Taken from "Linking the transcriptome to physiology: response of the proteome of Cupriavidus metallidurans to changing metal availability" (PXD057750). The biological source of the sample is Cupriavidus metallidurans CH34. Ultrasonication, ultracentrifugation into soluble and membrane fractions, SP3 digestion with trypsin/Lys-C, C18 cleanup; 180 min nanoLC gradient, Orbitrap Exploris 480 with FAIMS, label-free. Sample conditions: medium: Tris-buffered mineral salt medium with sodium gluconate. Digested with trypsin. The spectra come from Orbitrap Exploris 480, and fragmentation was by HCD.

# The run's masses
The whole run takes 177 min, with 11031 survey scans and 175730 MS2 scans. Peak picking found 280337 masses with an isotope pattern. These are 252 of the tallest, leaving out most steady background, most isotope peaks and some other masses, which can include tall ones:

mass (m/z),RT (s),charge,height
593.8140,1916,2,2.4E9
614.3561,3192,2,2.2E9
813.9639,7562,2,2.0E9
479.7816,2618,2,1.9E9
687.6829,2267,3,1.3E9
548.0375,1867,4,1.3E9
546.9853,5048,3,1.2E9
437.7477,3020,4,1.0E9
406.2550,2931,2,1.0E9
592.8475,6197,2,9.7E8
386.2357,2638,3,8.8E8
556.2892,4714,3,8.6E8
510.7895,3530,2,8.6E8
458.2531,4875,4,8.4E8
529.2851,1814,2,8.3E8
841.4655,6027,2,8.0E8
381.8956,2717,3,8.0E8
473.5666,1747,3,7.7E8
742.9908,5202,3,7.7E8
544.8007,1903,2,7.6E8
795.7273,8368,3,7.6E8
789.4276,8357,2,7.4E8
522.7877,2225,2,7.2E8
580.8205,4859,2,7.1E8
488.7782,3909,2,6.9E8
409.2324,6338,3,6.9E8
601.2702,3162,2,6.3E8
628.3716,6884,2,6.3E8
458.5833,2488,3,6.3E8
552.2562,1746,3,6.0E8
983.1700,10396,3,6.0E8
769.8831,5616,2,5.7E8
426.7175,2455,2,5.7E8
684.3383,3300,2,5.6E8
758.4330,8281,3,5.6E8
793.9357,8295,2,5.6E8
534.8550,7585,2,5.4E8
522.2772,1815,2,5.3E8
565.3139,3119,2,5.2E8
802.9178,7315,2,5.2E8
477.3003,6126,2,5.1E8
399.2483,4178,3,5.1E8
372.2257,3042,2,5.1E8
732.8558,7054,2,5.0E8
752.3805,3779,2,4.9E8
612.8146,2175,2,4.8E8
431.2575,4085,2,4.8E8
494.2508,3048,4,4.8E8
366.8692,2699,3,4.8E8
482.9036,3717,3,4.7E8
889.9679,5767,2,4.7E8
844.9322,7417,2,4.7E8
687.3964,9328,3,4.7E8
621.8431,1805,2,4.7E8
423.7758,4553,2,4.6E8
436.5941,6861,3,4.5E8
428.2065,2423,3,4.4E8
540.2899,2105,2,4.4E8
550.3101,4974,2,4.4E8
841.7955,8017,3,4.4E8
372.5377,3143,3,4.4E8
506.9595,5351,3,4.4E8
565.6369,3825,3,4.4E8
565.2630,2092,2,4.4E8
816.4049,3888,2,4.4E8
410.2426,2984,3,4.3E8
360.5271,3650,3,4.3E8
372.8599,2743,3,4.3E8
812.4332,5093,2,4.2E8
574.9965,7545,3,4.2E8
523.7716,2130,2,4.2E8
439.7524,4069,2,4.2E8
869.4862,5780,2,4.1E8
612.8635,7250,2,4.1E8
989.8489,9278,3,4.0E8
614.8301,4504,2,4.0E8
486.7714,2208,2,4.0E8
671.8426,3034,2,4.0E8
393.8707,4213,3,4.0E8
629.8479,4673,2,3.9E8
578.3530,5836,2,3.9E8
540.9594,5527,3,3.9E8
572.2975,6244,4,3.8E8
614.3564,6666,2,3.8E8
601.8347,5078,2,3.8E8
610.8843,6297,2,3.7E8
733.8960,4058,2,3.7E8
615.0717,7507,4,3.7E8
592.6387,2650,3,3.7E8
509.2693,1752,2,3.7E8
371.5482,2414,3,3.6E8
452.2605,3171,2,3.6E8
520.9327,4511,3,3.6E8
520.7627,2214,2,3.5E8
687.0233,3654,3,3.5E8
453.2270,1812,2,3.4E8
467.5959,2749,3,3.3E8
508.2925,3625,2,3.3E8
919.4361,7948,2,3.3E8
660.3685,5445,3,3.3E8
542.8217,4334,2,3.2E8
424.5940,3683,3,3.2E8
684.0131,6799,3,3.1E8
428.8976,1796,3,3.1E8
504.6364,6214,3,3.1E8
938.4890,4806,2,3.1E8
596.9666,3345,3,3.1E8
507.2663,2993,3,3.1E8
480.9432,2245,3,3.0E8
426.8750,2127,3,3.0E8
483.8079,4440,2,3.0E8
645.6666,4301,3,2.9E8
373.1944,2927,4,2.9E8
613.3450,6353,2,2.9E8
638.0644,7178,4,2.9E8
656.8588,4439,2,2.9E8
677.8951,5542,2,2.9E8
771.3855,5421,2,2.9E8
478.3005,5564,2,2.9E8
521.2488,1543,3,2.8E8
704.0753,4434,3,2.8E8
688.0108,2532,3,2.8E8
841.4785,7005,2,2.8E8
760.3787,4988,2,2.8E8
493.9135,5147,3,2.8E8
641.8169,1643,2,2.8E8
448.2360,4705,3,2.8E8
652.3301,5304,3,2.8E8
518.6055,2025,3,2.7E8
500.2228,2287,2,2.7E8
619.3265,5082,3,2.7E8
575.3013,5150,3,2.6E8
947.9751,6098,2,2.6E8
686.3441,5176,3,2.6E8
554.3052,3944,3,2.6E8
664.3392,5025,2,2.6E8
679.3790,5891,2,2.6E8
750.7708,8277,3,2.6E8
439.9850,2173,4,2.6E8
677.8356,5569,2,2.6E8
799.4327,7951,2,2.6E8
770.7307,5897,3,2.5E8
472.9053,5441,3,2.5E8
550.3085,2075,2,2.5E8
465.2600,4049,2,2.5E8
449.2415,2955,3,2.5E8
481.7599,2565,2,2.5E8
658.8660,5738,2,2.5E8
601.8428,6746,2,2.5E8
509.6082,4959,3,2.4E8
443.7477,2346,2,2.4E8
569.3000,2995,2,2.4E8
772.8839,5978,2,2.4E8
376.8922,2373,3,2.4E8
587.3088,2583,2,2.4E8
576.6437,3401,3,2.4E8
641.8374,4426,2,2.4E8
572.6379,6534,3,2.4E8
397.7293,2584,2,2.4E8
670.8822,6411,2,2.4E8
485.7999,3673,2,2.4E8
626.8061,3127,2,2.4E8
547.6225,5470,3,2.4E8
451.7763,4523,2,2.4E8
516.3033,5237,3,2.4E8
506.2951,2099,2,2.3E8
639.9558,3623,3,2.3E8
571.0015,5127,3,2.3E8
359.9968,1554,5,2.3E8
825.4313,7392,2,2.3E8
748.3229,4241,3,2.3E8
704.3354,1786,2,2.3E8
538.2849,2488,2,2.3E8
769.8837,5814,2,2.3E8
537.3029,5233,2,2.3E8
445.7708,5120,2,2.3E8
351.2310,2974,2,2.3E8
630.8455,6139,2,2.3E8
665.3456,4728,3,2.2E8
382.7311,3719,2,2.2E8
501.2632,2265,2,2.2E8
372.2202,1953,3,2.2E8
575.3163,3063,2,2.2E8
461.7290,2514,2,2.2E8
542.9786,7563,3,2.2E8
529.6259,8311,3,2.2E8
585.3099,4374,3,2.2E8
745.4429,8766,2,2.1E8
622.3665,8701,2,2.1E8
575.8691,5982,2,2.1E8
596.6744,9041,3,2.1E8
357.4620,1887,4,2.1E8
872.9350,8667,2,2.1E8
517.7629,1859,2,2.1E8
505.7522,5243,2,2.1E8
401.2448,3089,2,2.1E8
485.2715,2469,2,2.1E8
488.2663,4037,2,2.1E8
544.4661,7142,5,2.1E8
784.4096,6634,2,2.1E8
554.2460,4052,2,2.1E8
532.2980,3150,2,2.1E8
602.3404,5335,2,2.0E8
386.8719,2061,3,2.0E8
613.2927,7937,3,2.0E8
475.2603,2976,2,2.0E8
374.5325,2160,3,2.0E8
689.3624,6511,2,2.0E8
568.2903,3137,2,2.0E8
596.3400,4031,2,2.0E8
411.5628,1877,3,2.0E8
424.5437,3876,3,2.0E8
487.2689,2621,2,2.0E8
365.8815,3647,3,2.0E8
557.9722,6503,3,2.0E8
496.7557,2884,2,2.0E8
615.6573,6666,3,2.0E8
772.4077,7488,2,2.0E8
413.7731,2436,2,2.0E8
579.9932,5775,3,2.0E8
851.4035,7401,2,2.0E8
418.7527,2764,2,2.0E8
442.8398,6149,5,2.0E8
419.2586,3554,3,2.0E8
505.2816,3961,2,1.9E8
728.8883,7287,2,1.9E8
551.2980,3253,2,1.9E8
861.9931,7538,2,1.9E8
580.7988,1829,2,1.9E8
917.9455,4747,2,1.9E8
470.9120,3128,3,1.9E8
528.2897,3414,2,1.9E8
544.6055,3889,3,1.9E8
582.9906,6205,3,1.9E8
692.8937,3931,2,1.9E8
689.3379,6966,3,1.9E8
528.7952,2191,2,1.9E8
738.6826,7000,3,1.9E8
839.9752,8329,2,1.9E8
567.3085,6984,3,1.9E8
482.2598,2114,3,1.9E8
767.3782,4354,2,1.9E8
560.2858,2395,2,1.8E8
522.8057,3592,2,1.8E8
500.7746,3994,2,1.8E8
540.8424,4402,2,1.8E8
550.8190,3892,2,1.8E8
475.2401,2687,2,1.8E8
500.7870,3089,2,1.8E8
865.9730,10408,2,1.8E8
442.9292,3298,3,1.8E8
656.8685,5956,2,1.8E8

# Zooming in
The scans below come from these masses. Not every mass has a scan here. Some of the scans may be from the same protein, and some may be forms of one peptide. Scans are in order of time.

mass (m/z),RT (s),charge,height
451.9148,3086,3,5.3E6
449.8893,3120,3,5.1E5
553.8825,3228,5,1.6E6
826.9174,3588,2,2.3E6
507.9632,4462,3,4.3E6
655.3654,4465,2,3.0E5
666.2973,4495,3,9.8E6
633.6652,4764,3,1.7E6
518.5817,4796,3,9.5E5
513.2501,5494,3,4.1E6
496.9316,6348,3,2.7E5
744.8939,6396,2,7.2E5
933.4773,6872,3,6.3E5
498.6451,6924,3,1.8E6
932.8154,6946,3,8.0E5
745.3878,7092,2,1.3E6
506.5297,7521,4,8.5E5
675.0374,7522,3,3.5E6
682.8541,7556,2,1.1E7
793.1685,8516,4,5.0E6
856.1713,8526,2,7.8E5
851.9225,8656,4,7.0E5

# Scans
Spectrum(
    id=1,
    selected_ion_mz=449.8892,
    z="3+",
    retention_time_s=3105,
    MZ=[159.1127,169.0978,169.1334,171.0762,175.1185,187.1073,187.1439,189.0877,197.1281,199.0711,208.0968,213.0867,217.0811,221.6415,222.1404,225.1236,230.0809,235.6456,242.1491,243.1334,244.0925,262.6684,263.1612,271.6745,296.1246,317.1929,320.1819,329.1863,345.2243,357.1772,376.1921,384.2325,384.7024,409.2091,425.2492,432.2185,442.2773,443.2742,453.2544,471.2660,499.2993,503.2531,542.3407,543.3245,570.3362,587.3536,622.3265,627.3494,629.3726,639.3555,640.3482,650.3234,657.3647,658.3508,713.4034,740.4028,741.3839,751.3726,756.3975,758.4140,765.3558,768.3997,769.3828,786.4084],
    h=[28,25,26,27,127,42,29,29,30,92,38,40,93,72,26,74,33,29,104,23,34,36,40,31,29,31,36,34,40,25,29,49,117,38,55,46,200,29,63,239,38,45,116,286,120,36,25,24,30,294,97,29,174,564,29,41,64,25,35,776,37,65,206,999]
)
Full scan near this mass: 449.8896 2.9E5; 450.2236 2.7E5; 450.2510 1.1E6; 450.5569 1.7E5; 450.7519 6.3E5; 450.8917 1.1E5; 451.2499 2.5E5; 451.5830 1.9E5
Peptide matches:
* FLGEQDDTPAVR (30%)
* FLGEQDDPTAVR (15%)
The order of two neighbouring residues is in doubt.
Matched peaks (first sequence): y1 at 175.1185, y3 at 345.2243, y4 at 442.2773, y4(2+) at 221.6415, y5 at 543.3245, y6 at 658.3508, y4-NH3 at 425.2492, y5-H2O(2+) at 263.1612, y4(2+) 13C at 222.1404

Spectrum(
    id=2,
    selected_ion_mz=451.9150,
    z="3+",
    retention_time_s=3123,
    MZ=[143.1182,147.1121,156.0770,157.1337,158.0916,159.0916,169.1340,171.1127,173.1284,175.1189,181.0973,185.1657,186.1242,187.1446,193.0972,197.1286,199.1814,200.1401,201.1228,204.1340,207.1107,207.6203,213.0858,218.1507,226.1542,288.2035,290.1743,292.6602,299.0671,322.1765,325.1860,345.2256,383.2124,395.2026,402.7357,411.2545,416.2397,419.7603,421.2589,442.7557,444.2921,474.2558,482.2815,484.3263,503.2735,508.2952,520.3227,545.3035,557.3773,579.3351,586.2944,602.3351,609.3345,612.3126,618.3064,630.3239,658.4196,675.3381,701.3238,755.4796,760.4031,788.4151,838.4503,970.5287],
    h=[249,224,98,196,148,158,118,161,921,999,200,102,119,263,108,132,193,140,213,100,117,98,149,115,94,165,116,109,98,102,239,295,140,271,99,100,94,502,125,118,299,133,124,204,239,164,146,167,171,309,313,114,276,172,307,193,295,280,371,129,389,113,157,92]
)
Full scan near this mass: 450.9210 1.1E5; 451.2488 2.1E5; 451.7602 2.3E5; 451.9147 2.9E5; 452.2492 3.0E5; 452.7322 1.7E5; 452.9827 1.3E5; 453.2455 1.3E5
Peptide matches:
* LGTLMGTTPVAHR (80%)
Matched peaks: y1 at 175.1189, y3 at 383.2124, y4 at 482.2815, y5 at 579.3351, y5(2+) at 290.1743, y8 at 838.4503, b2 at 171.1127, y1-NH3 at 158.0916, y12-NH3(2+) at 612.3126, a2 at 143.1182

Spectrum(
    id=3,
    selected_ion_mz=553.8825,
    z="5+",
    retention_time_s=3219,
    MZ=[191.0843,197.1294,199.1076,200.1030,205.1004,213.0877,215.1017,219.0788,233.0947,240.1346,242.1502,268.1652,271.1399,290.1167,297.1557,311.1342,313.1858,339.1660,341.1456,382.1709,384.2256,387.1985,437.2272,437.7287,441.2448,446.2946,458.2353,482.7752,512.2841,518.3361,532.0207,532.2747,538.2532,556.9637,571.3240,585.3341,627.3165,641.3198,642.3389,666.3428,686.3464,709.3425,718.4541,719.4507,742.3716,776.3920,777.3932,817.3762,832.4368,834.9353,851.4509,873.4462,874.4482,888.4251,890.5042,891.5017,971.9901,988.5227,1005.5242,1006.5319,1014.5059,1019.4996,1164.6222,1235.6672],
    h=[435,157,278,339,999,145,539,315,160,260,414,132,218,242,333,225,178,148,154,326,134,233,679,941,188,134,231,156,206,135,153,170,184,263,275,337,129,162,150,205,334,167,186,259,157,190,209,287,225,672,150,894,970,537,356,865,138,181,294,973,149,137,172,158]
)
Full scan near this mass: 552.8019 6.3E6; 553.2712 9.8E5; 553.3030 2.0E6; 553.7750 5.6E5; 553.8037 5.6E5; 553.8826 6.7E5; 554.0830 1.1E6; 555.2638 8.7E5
Peptide matches: unknown

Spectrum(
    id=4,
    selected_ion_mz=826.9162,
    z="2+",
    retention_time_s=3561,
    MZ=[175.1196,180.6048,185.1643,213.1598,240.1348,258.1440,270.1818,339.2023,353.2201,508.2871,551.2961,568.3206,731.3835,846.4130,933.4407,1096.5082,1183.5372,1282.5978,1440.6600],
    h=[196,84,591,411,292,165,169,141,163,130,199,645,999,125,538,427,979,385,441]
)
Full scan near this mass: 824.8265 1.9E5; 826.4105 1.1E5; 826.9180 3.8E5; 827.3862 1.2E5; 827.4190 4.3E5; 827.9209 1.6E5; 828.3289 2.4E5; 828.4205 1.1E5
Peptide matches:
* IVGTVSYSDYPPQAR (99%)
Matched peaks: y1 at 175.1196, y5 at 568.3206, y6 at 731.3835, y7 at 846.4130, y8 at 933.4407, y9 at 1096.5082, y10 at 1183.5372, y11 at 1282.5978, y13 at 1440.6600, b2 at 213.1598, b3 at 270.1818, y5-NH3 at 551.2961, b4-H2O at 353.2201, a2 at 185.1643, int. VGT-H2O at 240.1348, int. VGT at 258.1440

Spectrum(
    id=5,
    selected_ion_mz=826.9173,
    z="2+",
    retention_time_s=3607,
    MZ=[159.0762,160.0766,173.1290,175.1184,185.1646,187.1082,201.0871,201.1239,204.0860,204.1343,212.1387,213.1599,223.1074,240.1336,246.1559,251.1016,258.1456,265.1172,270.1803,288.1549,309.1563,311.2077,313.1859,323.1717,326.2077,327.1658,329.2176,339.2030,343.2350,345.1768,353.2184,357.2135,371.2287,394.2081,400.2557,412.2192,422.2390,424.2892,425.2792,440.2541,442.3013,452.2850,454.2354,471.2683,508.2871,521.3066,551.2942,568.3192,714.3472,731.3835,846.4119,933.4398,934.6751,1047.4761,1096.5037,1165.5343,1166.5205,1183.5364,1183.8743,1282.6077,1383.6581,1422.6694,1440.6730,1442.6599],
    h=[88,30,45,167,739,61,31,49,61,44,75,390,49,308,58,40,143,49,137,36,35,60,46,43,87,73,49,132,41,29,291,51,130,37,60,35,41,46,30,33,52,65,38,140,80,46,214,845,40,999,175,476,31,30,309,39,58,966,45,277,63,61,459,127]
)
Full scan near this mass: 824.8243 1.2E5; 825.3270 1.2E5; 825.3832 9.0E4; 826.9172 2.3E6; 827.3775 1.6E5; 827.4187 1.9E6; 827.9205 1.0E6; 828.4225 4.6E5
The same precursor as scan 4. Shared peaks include that scan's y5, y6, y7, y8, y9, y10, y11 and y13.
Peptide matches:
* IVGTVSYSDYPPQAR (99%)
Matched peaks: y1 at 175.1184, y2 at 246.1559, y4 at 471.2683, y5 at 568.3192, y6 at 731.3835, y7 at 846.4119, y8 at 933.4398, y9 at 1096.5037, y10 at 1183.5364, y11 at 1282.6077, y12 at 1383.6581, y13 at 1440.6730, b2 at 213.1599, b3 at 270.1803, b4 at 371.2287, y5-NH3 at 551.2942, y10-H2O at 1165.5343, y10-NH3 at 1166.5205, y13-H2O at 1422.6694, b4-H2O at 353.2184, b5-H2O at 452.2850, a2 at 185.1646, a4 at 343.2350, int. GT at 159.0762, int. TV-CO at 173.1290, int. VS at 187.1082, int. TV at 201.1239, int. SY-CO at 223.1074, int. VGT-H2O at 240.1336, int. SY at 251.1016, int. VGT at 258.1456, int. TVS at 288.1549, int. PPQ at 323.1717, int. GTVS at 345.1768, int. VGTV at 357.2135, int. PPQA at 394.2081

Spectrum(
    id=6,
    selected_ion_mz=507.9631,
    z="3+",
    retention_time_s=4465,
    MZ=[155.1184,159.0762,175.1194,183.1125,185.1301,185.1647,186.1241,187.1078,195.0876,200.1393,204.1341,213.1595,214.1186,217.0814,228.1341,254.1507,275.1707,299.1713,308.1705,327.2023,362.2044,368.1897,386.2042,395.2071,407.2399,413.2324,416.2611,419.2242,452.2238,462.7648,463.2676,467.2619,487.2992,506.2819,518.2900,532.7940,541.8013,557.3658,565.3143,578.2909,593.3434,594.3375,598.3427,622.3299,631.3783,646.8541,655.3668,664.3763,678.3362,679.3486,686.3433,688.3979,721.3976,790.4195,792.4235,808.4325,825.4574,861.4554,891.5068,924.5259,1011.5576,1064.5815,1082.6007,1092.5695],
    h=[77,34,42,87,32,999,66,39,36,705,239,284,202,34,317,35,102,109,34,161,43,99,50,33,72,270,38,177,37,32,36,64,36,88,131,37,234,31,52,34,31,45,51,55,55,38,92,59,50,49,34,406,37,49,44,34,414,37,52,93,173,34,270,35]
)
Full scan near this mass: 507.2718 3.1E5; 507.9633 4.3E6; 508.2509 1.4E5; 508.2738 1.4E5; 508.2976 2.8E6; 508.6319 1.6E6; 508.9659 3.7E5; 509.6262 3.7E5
Peptide matches:
* IVNIASVHGLVGSAGK (99%)
Matched peaks: y2 at 204.1341, y3 at 275.1707, y4 at 362.2044, y5 at 419.2242, y6 at 518.2900, y7 at 631.3783, y8 at 688.3979, y9 at 825.4574, y9(2+) at 413.2324, y10 at 924.5259, y10(2+) at 462.7648, y11 at 1011.5576, y11(2+) at 506.2819, y12 at 1082.6007, y12(2+) at 541.8013, y13(2+) at 598.3427, y14(2+) at 655.3668, b2 at 213.1595, b3 at 327.2023, b9 at 891.5068, y2-H2O at 186.1241, y2-NH3 at 187.1078, y9-NH3 at 808.4325, y12-H2O at 1064.5815, y12-H2O(2+) at 532.7940, y14-NH3(2+) at 646.8541, a2 at 185.1647, int. AS at 159.0762, int. IA at 185.1301, int. HG at 195.0876, int. NI-CO at 200.1393, int. VN at 214.1186, int. NI at 228.1341, int. NIA at 299.1713, int. HGL at 308.1705, int. NIAS at 386.2042, int. VHGL at 407.2399, y10(2+) 13C at 463.2676

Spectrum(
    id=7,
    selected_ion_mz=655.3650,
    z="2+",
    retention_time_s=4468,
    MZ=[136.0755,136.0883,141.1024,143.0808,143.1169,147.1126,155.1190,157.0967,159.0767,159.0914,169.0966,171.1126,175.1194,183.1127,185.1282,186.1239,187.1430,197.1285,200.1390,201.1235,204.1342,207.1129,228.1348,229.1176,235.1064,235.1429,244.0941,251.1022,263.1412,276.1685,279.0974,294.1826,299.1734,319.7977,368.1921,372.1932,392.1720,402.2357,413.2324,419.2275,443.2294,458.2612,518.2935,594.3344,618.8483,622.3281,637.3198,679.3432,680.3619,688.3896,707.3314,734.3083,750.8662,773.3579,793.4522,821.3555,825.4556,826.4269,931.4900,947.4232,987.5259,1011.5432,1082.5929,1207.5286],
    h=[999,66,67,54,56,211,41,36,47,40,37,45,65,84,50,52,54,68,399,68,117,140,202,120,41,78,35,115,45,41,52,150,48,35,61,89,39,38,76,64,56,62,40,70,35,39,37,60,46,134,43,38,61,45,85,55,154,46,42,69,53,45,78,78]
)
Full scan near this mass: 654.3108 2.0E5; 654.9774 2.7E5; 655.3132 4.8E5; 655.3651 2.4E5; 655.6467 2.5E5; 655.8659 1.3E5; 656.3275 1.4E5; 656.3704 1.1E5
Relative to scan 6, the neutral mass is about 212.15 Da lighter. Shared peaks include scan 6's y2, y5, y6, y8, y9, y9(2+), y11 and y12. Moved by the same mass: that scan's b9 to 679.3432 (b7 here).
Peptide matches:
* NIASVHGLVGSAGK (99%)
Matched peaks: y1 at 147.1126, y2 at 204.1342, y5 at 419.2275, y6 at 518.2935, y8 at 688.3896, y9 at 825.4556, y9(2+) at 413.2324, y11 at 1011.5432, y12 at 1082.5929, b2 at 228.1348, b3 at 299.1734, b6 at 622.3281, b7 at 679.3432, y2-H2O at 186.1239, b4-H2O at 368.1921, b10-NH3 at 931.4900, a2 at 200.1390, a6 at 594.3344

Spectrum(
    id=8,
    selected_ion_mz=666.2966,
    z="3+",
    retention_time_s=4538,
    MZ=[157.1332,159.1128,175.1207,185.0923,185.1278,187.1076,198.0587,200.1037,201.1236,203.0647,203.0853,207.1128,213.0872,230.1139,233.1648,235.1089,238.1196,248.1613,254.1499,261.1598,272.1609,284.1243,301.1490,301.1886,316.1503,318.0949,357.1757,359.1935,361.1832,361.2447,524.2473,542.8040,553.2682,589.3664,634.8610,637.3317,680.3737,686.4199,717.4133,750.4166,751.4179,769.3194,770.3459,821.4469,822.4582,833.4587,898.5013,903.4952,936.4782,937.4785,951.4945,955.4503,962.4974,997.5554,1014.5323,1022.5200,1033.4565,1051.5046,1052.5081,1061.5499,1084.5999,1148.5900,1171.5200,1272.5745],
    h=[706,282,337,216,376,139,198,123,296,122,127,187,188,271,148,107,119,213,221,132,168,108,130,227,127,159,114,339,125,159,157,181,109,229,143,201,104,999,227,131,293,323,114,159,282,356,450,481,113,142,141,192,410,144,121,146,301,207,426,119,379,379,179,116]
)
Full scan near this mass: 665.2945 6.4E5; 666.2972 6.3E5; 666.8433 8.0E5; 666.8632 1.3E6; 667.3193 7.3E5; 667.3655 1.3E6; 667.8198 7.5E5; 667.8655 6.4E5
Peptide matches: none found
A peptide near this m/z would explain some peaks: AISVEM(ox)PTTLVR [z=2] - y1 at 175.1207, b2 at 185.1278, b3 at 272.1609, y5 at 589.3664, y6 at 686.4199, y7 at 833.4587, y8 at 962.4974

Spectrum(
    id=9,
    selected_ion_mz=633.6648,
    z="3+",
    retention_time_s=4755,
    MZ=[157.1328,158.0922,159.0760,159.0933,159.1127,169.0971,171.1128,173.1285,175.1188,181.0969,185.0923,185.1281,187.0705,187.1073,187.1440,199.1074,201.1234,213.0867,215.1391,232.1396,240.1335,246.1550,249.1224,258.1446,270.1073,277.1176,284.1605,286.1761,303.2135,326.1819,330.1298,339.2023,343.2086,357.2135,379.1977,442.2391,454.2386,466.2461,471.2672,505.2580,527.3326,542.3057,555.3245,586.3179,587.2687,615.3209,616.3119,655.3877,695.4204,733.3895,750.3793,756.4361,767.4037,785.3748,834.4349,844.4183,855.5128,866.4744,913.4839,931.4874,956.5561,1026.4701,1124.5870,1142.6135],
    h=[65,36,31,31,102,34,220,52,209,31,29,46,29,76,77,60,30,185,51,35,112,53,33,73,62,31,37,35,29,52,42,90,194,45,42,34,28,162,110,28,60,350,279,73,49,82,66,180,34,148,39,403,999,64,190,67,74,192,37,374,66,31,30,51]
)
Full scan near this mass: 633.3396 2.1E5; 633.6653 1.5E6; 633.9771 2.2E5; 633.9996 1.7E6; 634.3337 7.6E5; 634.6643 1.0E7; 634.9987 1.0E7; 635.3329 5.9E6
Peptide matches:
* AVSVVDDAGETVTLAQPAR (99%)
Matched peaks: y1 at 175.1188, y2 at 246.1550, y3 at 343.2086, y4 at 471.2672, y5 at 542.3057, y6 at 655.3877, y7 at 756.4361, y9 at 956.5561, y11 at 1142.6135, b2 at 171.1128, b3 at 258.1446, b4 at 357.2135, y1-NH3 at 158.0922, y3-NH3 at 326.1819, y4-NH3 at 454.2386, b3-H2O at 240.1335, b4-H2O at 339.2023, b11-H2O at 1026.4701, int. VSV at 286.1761, int. VDD at 330.1298

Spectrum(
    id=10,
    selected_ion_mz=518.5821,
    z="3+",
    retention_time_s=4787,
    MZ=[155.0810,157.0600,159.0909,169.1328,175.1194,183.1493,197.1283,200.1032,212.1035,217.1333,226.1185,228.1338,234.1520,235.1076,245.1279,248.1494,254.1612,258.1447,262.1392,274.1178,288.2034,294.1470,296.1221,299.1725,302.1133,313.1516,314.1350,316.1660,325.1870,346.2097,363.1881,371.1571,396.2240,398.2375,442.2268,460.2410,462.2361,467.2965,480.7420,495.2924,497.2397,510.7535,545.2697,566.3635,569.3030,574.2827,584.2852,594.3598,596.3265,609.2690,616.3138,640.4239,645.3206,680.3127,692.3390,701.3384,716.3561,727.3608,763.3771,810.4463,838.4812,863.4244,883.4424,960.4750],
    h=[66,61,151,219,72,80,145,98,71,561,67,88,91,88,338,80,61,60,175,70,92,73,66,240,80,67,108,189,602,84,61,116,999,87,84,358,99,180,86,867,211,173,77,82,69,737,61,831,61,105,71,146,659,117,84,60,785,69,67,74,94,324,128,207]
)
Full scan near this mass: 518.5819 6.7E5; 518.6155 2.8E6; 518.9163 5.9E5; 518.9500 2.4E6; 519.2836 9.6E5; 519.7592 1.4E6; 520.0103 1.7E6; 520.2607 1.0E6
Peptide matches:
* SDKPLADFAM(ox)WEK (90%)
Matched peaks: y3 at 462.2361, y4 at 609.2690, y5 at 680.3127, b7 at 727.3608, y2-H2O at 258.1447, y4-CH4SO at 545.2697, y6-CH4SO at 763.3771, b3-H2O at 313.1516, b3-NH3 at 314.1350, W immonium at 159.0909

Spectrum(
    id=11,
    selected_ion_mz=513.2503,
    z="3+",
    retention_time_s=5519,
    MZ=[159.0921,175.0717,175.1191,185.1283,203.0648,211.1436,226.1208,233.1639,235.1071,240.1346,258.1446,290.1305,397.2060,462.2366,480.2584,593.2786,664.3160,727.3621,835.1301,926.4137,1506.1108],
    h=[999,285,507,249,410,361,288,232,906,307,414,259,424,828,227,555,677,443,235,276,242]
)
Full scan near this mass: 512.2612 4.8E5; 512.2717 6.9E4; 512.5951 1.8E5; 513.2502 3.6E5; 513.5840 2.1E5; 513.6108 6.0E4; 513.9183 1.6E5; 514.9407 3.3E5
Compared with scan 10, the neutral mass is about 16.00 Da lighter. Shared peaks include that scan's b7 and y3. Moved by the same mass: scan 10's y4 to 593.2786, y5 to 664.3160.
Peptide matches:
* SDKPLADFAMWEK (99%)
Matched peaks: y3 at 462.2366, y4 at 593.2786, y5 at 664.3160, y7 at 926.4137, b2 at 203.0648, b7 at 727.3621, y2-H2O at 258.1446, a2 at 175.0717, int. LA at 185.1283, int. PL at 211.1436, W immonium at 159.0921

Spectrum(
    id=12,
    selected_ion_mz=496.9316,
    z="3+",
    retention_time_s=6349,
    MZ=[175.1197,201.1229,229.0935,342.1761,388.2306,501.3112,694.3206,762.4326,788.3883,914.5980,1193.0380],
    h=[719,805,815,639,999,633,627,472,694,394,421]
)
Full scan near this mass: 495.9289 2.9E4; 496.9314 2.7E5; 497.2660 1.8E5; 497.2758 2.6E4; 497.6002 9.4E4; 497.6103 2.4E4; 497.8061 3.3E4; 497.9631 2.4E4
Peptide matches:
* NNLFVIDGDLVNR (99%)
Matched peaks: y1 at 175.1197, y3 at 388.2306, y4 at 501.3112, y7 at 788.3883, b2 at 229.0935, b3 at 342.1761

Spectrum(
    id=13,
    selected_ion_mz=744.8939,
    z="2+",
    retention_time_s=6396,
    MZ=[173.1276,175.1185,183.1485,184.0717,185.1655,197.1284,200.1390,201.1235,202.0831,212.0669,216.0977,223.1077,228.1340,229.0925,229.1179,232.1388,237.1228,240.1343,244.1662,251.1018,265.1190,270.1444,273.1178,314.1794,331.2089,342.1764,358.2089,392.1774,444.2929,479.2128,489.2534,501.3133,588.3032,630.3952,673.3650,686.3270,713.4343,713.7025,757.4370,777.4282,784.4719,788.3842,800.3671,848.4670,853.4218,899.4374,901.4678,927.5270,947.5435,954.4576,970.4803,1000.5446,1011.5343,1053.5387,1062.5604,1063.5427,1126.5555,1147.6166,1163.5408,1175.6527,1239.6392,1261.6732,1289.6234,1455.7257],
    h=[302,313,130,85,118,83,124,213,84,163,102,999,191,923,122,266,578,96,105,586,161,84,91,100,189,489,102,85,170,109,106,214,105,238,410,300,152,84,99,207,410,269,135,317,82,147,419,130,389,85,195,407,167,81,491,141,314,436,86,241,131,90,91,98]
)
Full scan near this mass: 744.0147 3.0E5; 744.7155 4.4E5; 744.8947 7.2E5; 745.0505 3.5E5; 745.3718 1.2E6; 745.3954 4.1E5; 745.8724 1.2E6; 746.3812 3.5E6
Same neutral mass as scan 12, at another charge. Shared peaks include that scan's b2, b3, y1, y4 and y7.
Peptide matches:
* NNLFVIDGDLVNR (99%)
Matched peaks: y1 at 175.1185, y4 at 501.3133, y6 at 673.3650, y7 at 788.3842, y8 at 901.4678, y9 at 1000.5446, y10 at 1147.6166, b2 at 229.0925, b3 at 342.1764, b4 at 489.2534, b5 at 588.3032, b2-NH3 at 212.0669, b9-H2O at 970.4803, a3 at 314.1794
Another precursor seems to contribute: SYLDYAM(ox)SVIVGR [z=2] - y2 at 232.1388, b2 at 251.1018, y3 at 331.2089, y4 at 444.2929, b4 at 479.2128, y6 at 630.3952, y7 at 777.4282, y8 at 848.4670, y10 at 1126.5555, y11 at 1239.6392

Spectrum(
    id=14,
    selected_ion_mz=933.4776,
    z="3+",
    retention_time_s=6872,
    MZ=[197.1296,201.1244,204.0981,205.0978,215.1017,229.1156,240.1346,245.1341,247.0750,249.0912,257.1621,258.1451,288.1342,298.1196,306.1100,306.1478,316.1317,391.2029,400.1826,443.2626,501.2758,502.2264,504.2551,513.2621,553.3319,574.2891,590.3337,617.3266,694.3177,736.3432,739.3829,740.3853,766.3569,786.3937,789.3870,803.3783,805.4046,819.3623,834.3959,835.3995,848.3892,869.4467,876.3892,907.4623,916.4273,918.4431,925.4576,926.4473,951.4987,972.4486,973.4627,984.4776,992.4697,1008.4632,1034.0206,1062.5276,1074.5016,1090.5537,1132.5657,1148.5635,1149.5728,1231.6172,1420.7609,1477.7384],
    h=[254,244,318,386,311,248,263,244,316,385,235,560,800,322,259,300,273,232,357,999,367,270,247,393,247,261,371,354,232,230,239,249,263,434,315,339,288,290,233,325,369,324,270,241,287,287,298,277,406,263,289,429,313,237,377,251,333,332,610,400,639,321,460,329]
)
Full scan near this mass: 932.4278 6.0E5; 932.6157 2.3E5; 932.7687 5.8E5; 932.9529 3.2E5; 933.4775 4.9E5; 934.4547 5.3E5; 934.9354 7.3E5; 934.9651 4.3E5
Peptide matches:
* FGTVDVLVNN(deam)AGIQHVAQVEDFPAQK via the M+1 peak (50%)
* FGTVDVLVN(deam)NAGIQHVAQVEDFPAQK via the M+1 peak (35%)
Matched peaks (first sequence): y4 at 443.2626, y5 at 590.3337, y7 at 834.3959, y10 at 1132.5657, y11 at 1231.6172, y14(2+) at 805.4046, y16(2+) at 869.4467, b2 at 205.0978, b3 at 306.1478, y2-H2O at 257.1621, y2-NH3 at 258.1451, y8-NH3 at 916.4273, y17-NH3(2+) at 918.4431, b3-H2O at 288.1342, b5-H2O at 502.2264, int. VNN(deam)A at 400.1826, y7 13C at 835.3995

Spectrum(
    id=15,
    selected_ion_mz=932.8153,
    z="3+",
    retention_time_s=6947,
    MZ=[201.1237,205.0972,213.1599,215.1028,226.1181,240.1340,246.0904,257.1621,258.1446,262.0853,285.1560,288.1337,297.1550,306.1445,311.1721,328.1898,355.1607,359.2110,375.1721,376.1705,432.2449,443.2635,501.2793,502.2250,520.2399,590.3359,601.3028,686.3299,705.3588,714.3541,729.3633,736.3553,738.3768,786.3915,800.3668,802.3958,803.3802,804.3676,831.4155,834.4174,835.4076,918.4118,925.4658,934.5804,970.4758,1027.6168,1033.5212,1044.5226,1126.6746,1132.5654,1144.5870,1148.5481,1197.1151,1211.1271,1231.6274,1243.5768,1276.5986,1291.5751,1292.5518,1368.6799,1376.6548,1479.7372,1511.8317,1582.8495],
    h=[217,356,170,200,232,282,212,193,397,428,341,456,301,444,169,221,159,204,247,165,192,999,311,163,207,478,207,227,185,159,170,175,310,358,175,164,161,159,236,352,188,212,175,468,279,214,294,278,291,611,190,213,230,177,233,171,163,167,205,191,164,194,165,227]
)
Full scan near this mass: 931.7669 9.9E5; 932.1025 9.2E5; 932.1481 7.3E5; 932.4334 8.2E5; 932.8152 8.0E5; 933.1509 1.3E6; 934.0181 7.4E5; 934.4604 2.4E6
Peptide matches:
* FGTVDVLVNNAGIQHVAQVEDFPAQK (90%)
Matched peaks: y4 at 443.2635, y5 at 590.3359, y6 at 705.3588, y10 at 1132.5654, y11 at 1231.6274, y12 at 1368.6799, b2 at 205.0972, b3 at 306.1445, b5 at 520.2399, y2-H2O at 257.1621, y2-NH3 at 258.1446, y13-NH3 at 1479.7372, b3-H2O at 288.1337, b5-H2O at 502.2250, b6-H2O at 601.3028, int. PAQ at 297.1550

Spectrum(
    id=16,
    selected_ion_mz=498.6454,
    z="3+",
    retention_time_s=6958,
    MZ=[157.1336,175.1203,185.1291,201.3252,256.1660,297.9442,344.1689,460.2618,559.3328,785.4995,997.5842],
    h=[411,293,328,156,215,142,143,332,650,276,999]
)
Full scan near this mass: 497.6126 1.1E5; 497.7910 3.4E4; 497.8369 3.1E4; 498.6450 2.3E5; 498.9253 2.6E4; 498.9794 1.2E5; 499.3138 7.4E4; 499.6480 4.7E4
Peptide matches:
* IAALKPDLIVVWR (99%)
Matched peaks: y1 at 175.1203, y3 at 460.2618, y4 at 559.3328, y6 at 785.4995, y8 at 997.5842, b2 at 185.1291, b3 at 256.1660, y2-NH3 at 344.1689, a2 at 157.1336

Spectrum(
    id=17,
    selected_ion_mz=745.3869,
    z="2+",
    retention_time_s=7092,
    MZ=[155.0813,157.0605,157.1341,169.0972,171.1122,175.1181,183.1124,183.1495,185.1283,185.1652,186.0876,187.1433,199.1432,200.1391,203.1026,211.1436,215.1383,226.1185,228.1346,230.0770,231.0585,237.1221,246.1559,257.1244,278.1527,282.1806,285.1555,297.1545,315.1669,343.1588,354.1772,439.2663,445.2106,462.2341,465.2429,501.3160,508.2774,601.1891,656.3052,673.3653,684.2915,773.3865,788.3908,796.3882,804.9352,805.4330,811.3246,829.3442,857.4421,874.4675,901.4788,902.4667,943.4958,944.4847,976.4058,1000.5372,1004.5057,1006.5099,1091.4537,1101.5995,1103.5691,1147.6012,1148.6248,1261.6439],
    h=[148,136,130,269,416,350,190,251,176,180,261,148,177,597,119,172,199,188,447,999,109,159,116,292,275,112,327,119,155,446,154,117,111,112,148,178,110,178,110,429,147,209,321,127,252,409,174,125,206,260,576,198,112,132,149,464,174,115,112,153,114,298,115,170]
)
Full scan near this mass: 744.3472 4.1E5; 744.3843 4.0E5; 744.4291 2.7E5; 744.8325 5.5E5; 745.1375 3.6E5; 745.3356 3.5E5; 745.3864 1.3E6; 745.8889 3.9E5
Against scan 13, the neutral mass is about 0.99 Da heavier. The peaks in common include that scan's y1, y4, y6, y7, y8, y9 and y10. Shifted by that mass: scan 13's b2 to 230.0770, b3 to 343.1588.
Peptide matches:
* NN(deam)LFVIDGDLVNR (55%)
* N(deam)NLFVIDGDLVNR (45%)
The doubt is over which residue is modified.
Matched peaks (first sequence): y1 at 175.1181, y4 at 501.3160, y6 at 673.3653, y7 at 788.3908, y8 at 901.4788, y9 at 1000.5372, y10 at 1147.6012, b2 at 230.0770, b3 at 343.1588, a3 at 315.1669

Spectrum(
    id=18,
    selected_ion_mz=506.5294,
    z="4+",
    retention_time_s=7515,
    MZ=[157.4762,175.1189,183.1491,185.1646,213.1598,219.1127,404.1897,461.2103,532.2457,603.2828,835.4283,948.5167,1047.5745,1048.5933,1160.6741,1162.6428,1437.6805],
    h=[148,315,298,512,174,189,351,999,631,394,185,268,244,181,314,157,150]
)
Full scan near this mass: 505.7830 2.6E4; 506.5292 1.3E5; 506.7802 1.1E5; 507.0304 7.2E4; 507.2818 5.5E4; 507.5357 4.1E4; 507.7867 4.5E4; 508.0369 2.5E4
Peptide matches:
* IVSLAPHVTELIFAAGGGDR (90%)
Matched peaks: y1 at 175.1189, y4 at 404.1897, y5 at 461.2103, y6 at 532.2457, y7 at 603.2828, b2 at 213.1598, b10 at 1047.5745, b11 at 1160.6741, a2 at 185.1646, int. FA at 219.1127

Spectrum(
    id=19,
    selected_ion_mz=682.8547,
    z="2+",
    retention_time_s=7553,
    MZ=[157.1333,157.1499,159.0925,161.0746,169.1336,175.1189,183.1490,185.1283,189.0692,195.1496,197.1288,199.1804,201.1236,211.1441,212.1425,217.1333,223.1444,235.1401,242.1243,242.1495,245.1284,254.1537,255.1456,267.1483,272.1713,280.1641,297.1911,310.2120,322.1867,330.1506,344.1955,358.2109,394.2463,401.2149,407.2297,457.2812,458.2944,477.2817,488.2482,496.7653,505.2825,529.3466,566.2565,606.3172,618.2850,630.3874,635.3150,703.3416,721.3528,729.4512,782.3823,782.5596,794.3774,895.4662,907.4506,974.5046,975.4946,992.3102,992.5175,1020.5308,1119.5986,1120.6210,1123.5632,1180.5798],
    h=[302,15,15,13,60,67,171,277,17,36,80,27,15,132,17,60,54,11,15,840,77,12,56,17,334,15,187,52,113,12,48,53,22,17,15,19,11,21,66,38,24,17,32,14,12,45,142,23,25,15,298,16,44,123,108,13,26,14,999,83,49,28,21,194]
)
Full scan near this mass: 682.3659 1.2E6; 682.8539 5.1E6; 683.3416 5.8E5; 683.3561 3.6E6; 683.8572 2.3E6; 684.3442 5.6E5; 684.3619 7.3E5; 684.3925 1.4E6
Peptide matches:
* ALGMPLFFSEPR (99%)
Matched peaks: y1 at 175.1189, y2 at 272.1713, y3 at 401.2149, y4 at 488.2482, y5 at 635.3150, y6 at 782.3823, y7 at 895.4662, y8 at 992.5175, y8(2+) at 496.7653, y9 at 1123.5632, y10 at 1180.5798, b2 at 185.1283, b3 at 242.1495, y2-NH3 at 255.1456, y5-NH3 at 618.2850, y8-H2O at 974.5046, y8-NH3 at 975.4946, a2 at 157.1333, int. GM-CO at 161.0746, int. PL-CO at 183.1490, int. GM at 189.0692, int. PL at 211.1441, int. PLF at 358.2109, int. PLFF at 505.2825, int. PLFFSE at 721.3528
Another precursor seems to contribute: FPVIIIDEDFR [z=2] - b2 at 245.1284, y2 at 322.1867, b3 at 344.1955, b4 at 457.2812, y4 at 566.2565, y7 at 907.4506, y8 at 1020.5308, y9 at 1119.5986

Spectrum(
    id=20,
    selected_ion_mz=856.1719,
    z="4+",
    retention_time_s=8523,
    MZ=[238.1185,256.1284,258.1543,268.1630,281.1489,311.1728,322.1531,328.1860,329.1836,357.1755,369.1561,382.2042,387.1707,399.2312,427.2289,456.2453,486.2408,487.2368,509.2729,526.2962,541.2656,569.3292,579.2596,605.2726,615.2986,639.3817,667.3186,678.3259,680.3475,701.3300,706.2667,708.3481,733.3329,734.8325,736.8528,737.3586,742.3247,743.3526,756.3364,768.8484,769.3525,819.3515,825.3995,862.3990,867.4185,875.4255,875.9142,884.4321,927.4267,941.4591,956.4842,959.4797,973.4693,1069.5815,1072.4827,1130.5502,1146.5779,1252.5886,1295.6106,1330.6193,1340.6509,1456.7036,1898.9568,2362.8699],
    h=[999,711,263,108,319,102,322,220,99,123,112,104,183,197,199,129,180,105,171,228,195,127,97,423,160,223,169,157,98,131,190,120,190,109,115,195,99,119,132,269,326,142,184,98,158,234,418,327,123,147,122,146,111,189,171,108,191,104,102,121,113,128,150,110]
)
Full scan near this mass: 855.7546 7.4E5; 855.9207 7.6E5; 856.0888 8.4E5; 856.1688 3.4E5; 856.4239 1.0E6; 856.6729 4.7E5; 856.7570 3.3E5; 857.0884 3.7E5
Peptide matches:
* AGANIVLN(deam)GFGDVDAALATIAATGAQSAHHPADM(ox)R via the M+1 peak (90%)
Matched peaks: y2 at 322.1531, y5 at 605.2726, y6 at 742.3247, y14(2+) at 733.3329, y15(2+) at 768.8484, y16(2+) at 825.3995, y17(2+) at 875.9142, b5 at 427.2289, b6 at 526.2962, b7 at 639.3817, b12 at 1130.5502, y2-CH4SO at 258.1543, y6-CH4SO at 678.3259, y13-CH4SO at 1330.6193, y14-CH4SO(2+) at 701.3300, y15-CH4SO(2+) at 736.8528, b6-NH3 at 509.2729, b10-NH3 at 941.4591, a5 at 399.2312, int. VLN(deam) at 328.1860, int. VDAA at 357.1755, y15-CH4SO(2+) 13C at 737.3586, y15(2+) 13C at 769.3525

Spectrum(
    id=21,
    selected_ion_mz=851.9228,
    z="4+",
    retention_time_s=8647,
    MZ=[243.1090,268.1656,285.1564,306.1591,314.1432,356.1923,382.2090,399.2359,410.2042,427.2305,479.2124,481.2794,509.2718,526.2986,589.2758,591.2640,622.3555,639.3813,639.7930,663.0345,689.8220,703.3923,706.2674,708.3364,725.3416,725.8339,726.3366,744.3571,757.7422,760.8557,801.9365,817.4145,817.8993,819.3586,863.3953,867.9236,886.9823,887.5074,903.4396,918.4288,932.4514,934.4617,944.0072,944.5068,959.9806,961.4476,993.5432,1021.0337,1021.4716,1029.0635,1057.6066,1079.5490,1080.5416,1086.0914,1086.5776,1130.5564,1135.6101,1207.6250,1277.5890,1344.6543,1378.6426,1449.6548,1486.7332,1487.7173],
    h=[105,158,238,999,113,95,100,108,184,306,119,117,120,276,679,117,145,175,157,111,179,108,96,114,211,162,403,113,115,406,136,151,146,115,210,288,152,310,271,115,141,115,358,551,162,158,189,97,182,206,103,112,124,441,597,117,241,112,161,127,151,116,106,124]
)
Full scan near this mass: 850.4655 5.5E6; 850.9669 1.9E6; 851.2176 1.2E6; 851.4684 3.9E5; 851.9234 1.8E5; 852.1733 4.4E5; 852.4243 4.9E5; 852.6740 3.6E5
Peptide matches:
* AGANIVLN(deam)GFGDVDAALATIAATGAQSAHHPADMR (90%)
Matched peaks: y2 at 306.1591, y5 at 589.2758, y6 at 726.3366, y7 at 863.3953, y9 at 1021.4716, y12 at 1277.5890, y13 at 1378.6426, y13(2+) at 689.8220, y14 at 1449.6548, y14(2+) at 725.3416, y15(2+) at 760.8557, y17(2+) at 867.9236, y18(2+) at 903.4396, y19(2+) at 959.9806, b4 at 314.1432, b5 at 427.2305, b6 at 526.2986, b7 at 639.3813, b12 at 1130.5564, b14 at 1344.6543, b16 at 1486.7332, y6-H2O at 708.3364, b5-NH3 at 410.2042, b6-NH3 at 509.2718, b7-NH3 at 622.3555, a5 at 399.2359, int. GAN at 243.1090, int. GANI at 356.1923

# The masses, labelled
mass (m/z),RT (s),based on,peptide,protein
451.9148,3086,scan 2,LGTLMGTTPVAHR (uncertain),"btuF, if the peptide is right"
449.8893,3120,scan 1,FLGEQDDTPAVR (only a guess),-
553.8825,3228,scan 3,unknown,-
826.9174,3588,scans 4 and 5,IVGTVSYSDYPPQAR,btuF
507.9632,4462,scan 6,IVNIASVHGLVGSAGK,bdhA
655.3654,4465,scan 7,NIASVHGLVGSAGK,bdhA
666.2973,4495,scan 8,unknown,-
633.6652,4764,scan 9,AVSVVDDAGETVTLAQPAR,btuF
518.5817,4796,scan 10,SDKPLADFAM(ox)WEK,btuF
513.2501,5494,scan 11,SDKPLADFAMWEK,btuF
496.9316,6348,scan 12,NNLFVIDGDLVNR,btuF
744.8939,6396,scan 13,NNLFVIDGDLVNR,btuF
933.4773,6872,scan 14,FGTVDVLVNN(deam)AGIQHVAQVEDFPAQK via the M+1 peak (uncertain),bdhA
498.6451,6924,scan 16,IAALKPDLIVVWR,btuF
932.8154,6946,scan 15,FGTVDVLVNNAGIQHVAQVEDFPAQK,bdhA
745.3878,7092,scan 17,NN(deam)LFVIDGDLVNR (site uncertain),btuF
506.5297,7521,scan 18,IVSLAPHVTELIFAAGGGDR,btuF
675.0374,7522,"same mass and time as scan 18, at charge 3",IVSLAPHVTELIFAAGGGDR,btuF
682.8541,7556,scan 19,ALGMPLFFSEPR,btuF
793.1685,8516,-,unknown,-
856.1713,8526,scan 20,AGANIVLN(deam)GFGDVDAALATIAATGAQSAHHPADM(ox)R via the M+1 peak,bdhA
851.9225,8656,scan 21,AGANIVLN(deam)GFGDVDAALATIAATGAQSAHHPADMR,bdhA

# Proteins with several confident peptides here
- Scans 4, 5, 9, 10, 11, 12, 13, 16, 17, 18 and 19: 7 peptides of Vitamin B12 transporter subunit: periplasmic-binding component of ABC superfamily Cobalamin-binding protein (BtuF) (btuF, Q1LJM1). These scans cover residues 23-41, 43-77, 93-105, 118-129, 241-253 and 263-275 of its 300 residues. Scan 2 may belong here too.
- Scans 6, 7, 14, 15, 20 and 21: 4 peptides of D-beta-hydroxybutyrate dehydrogenase (bdhA, Q1LQZ4). These scans cover residues 29-63, 79-104 and 135-150 of its 258 residues.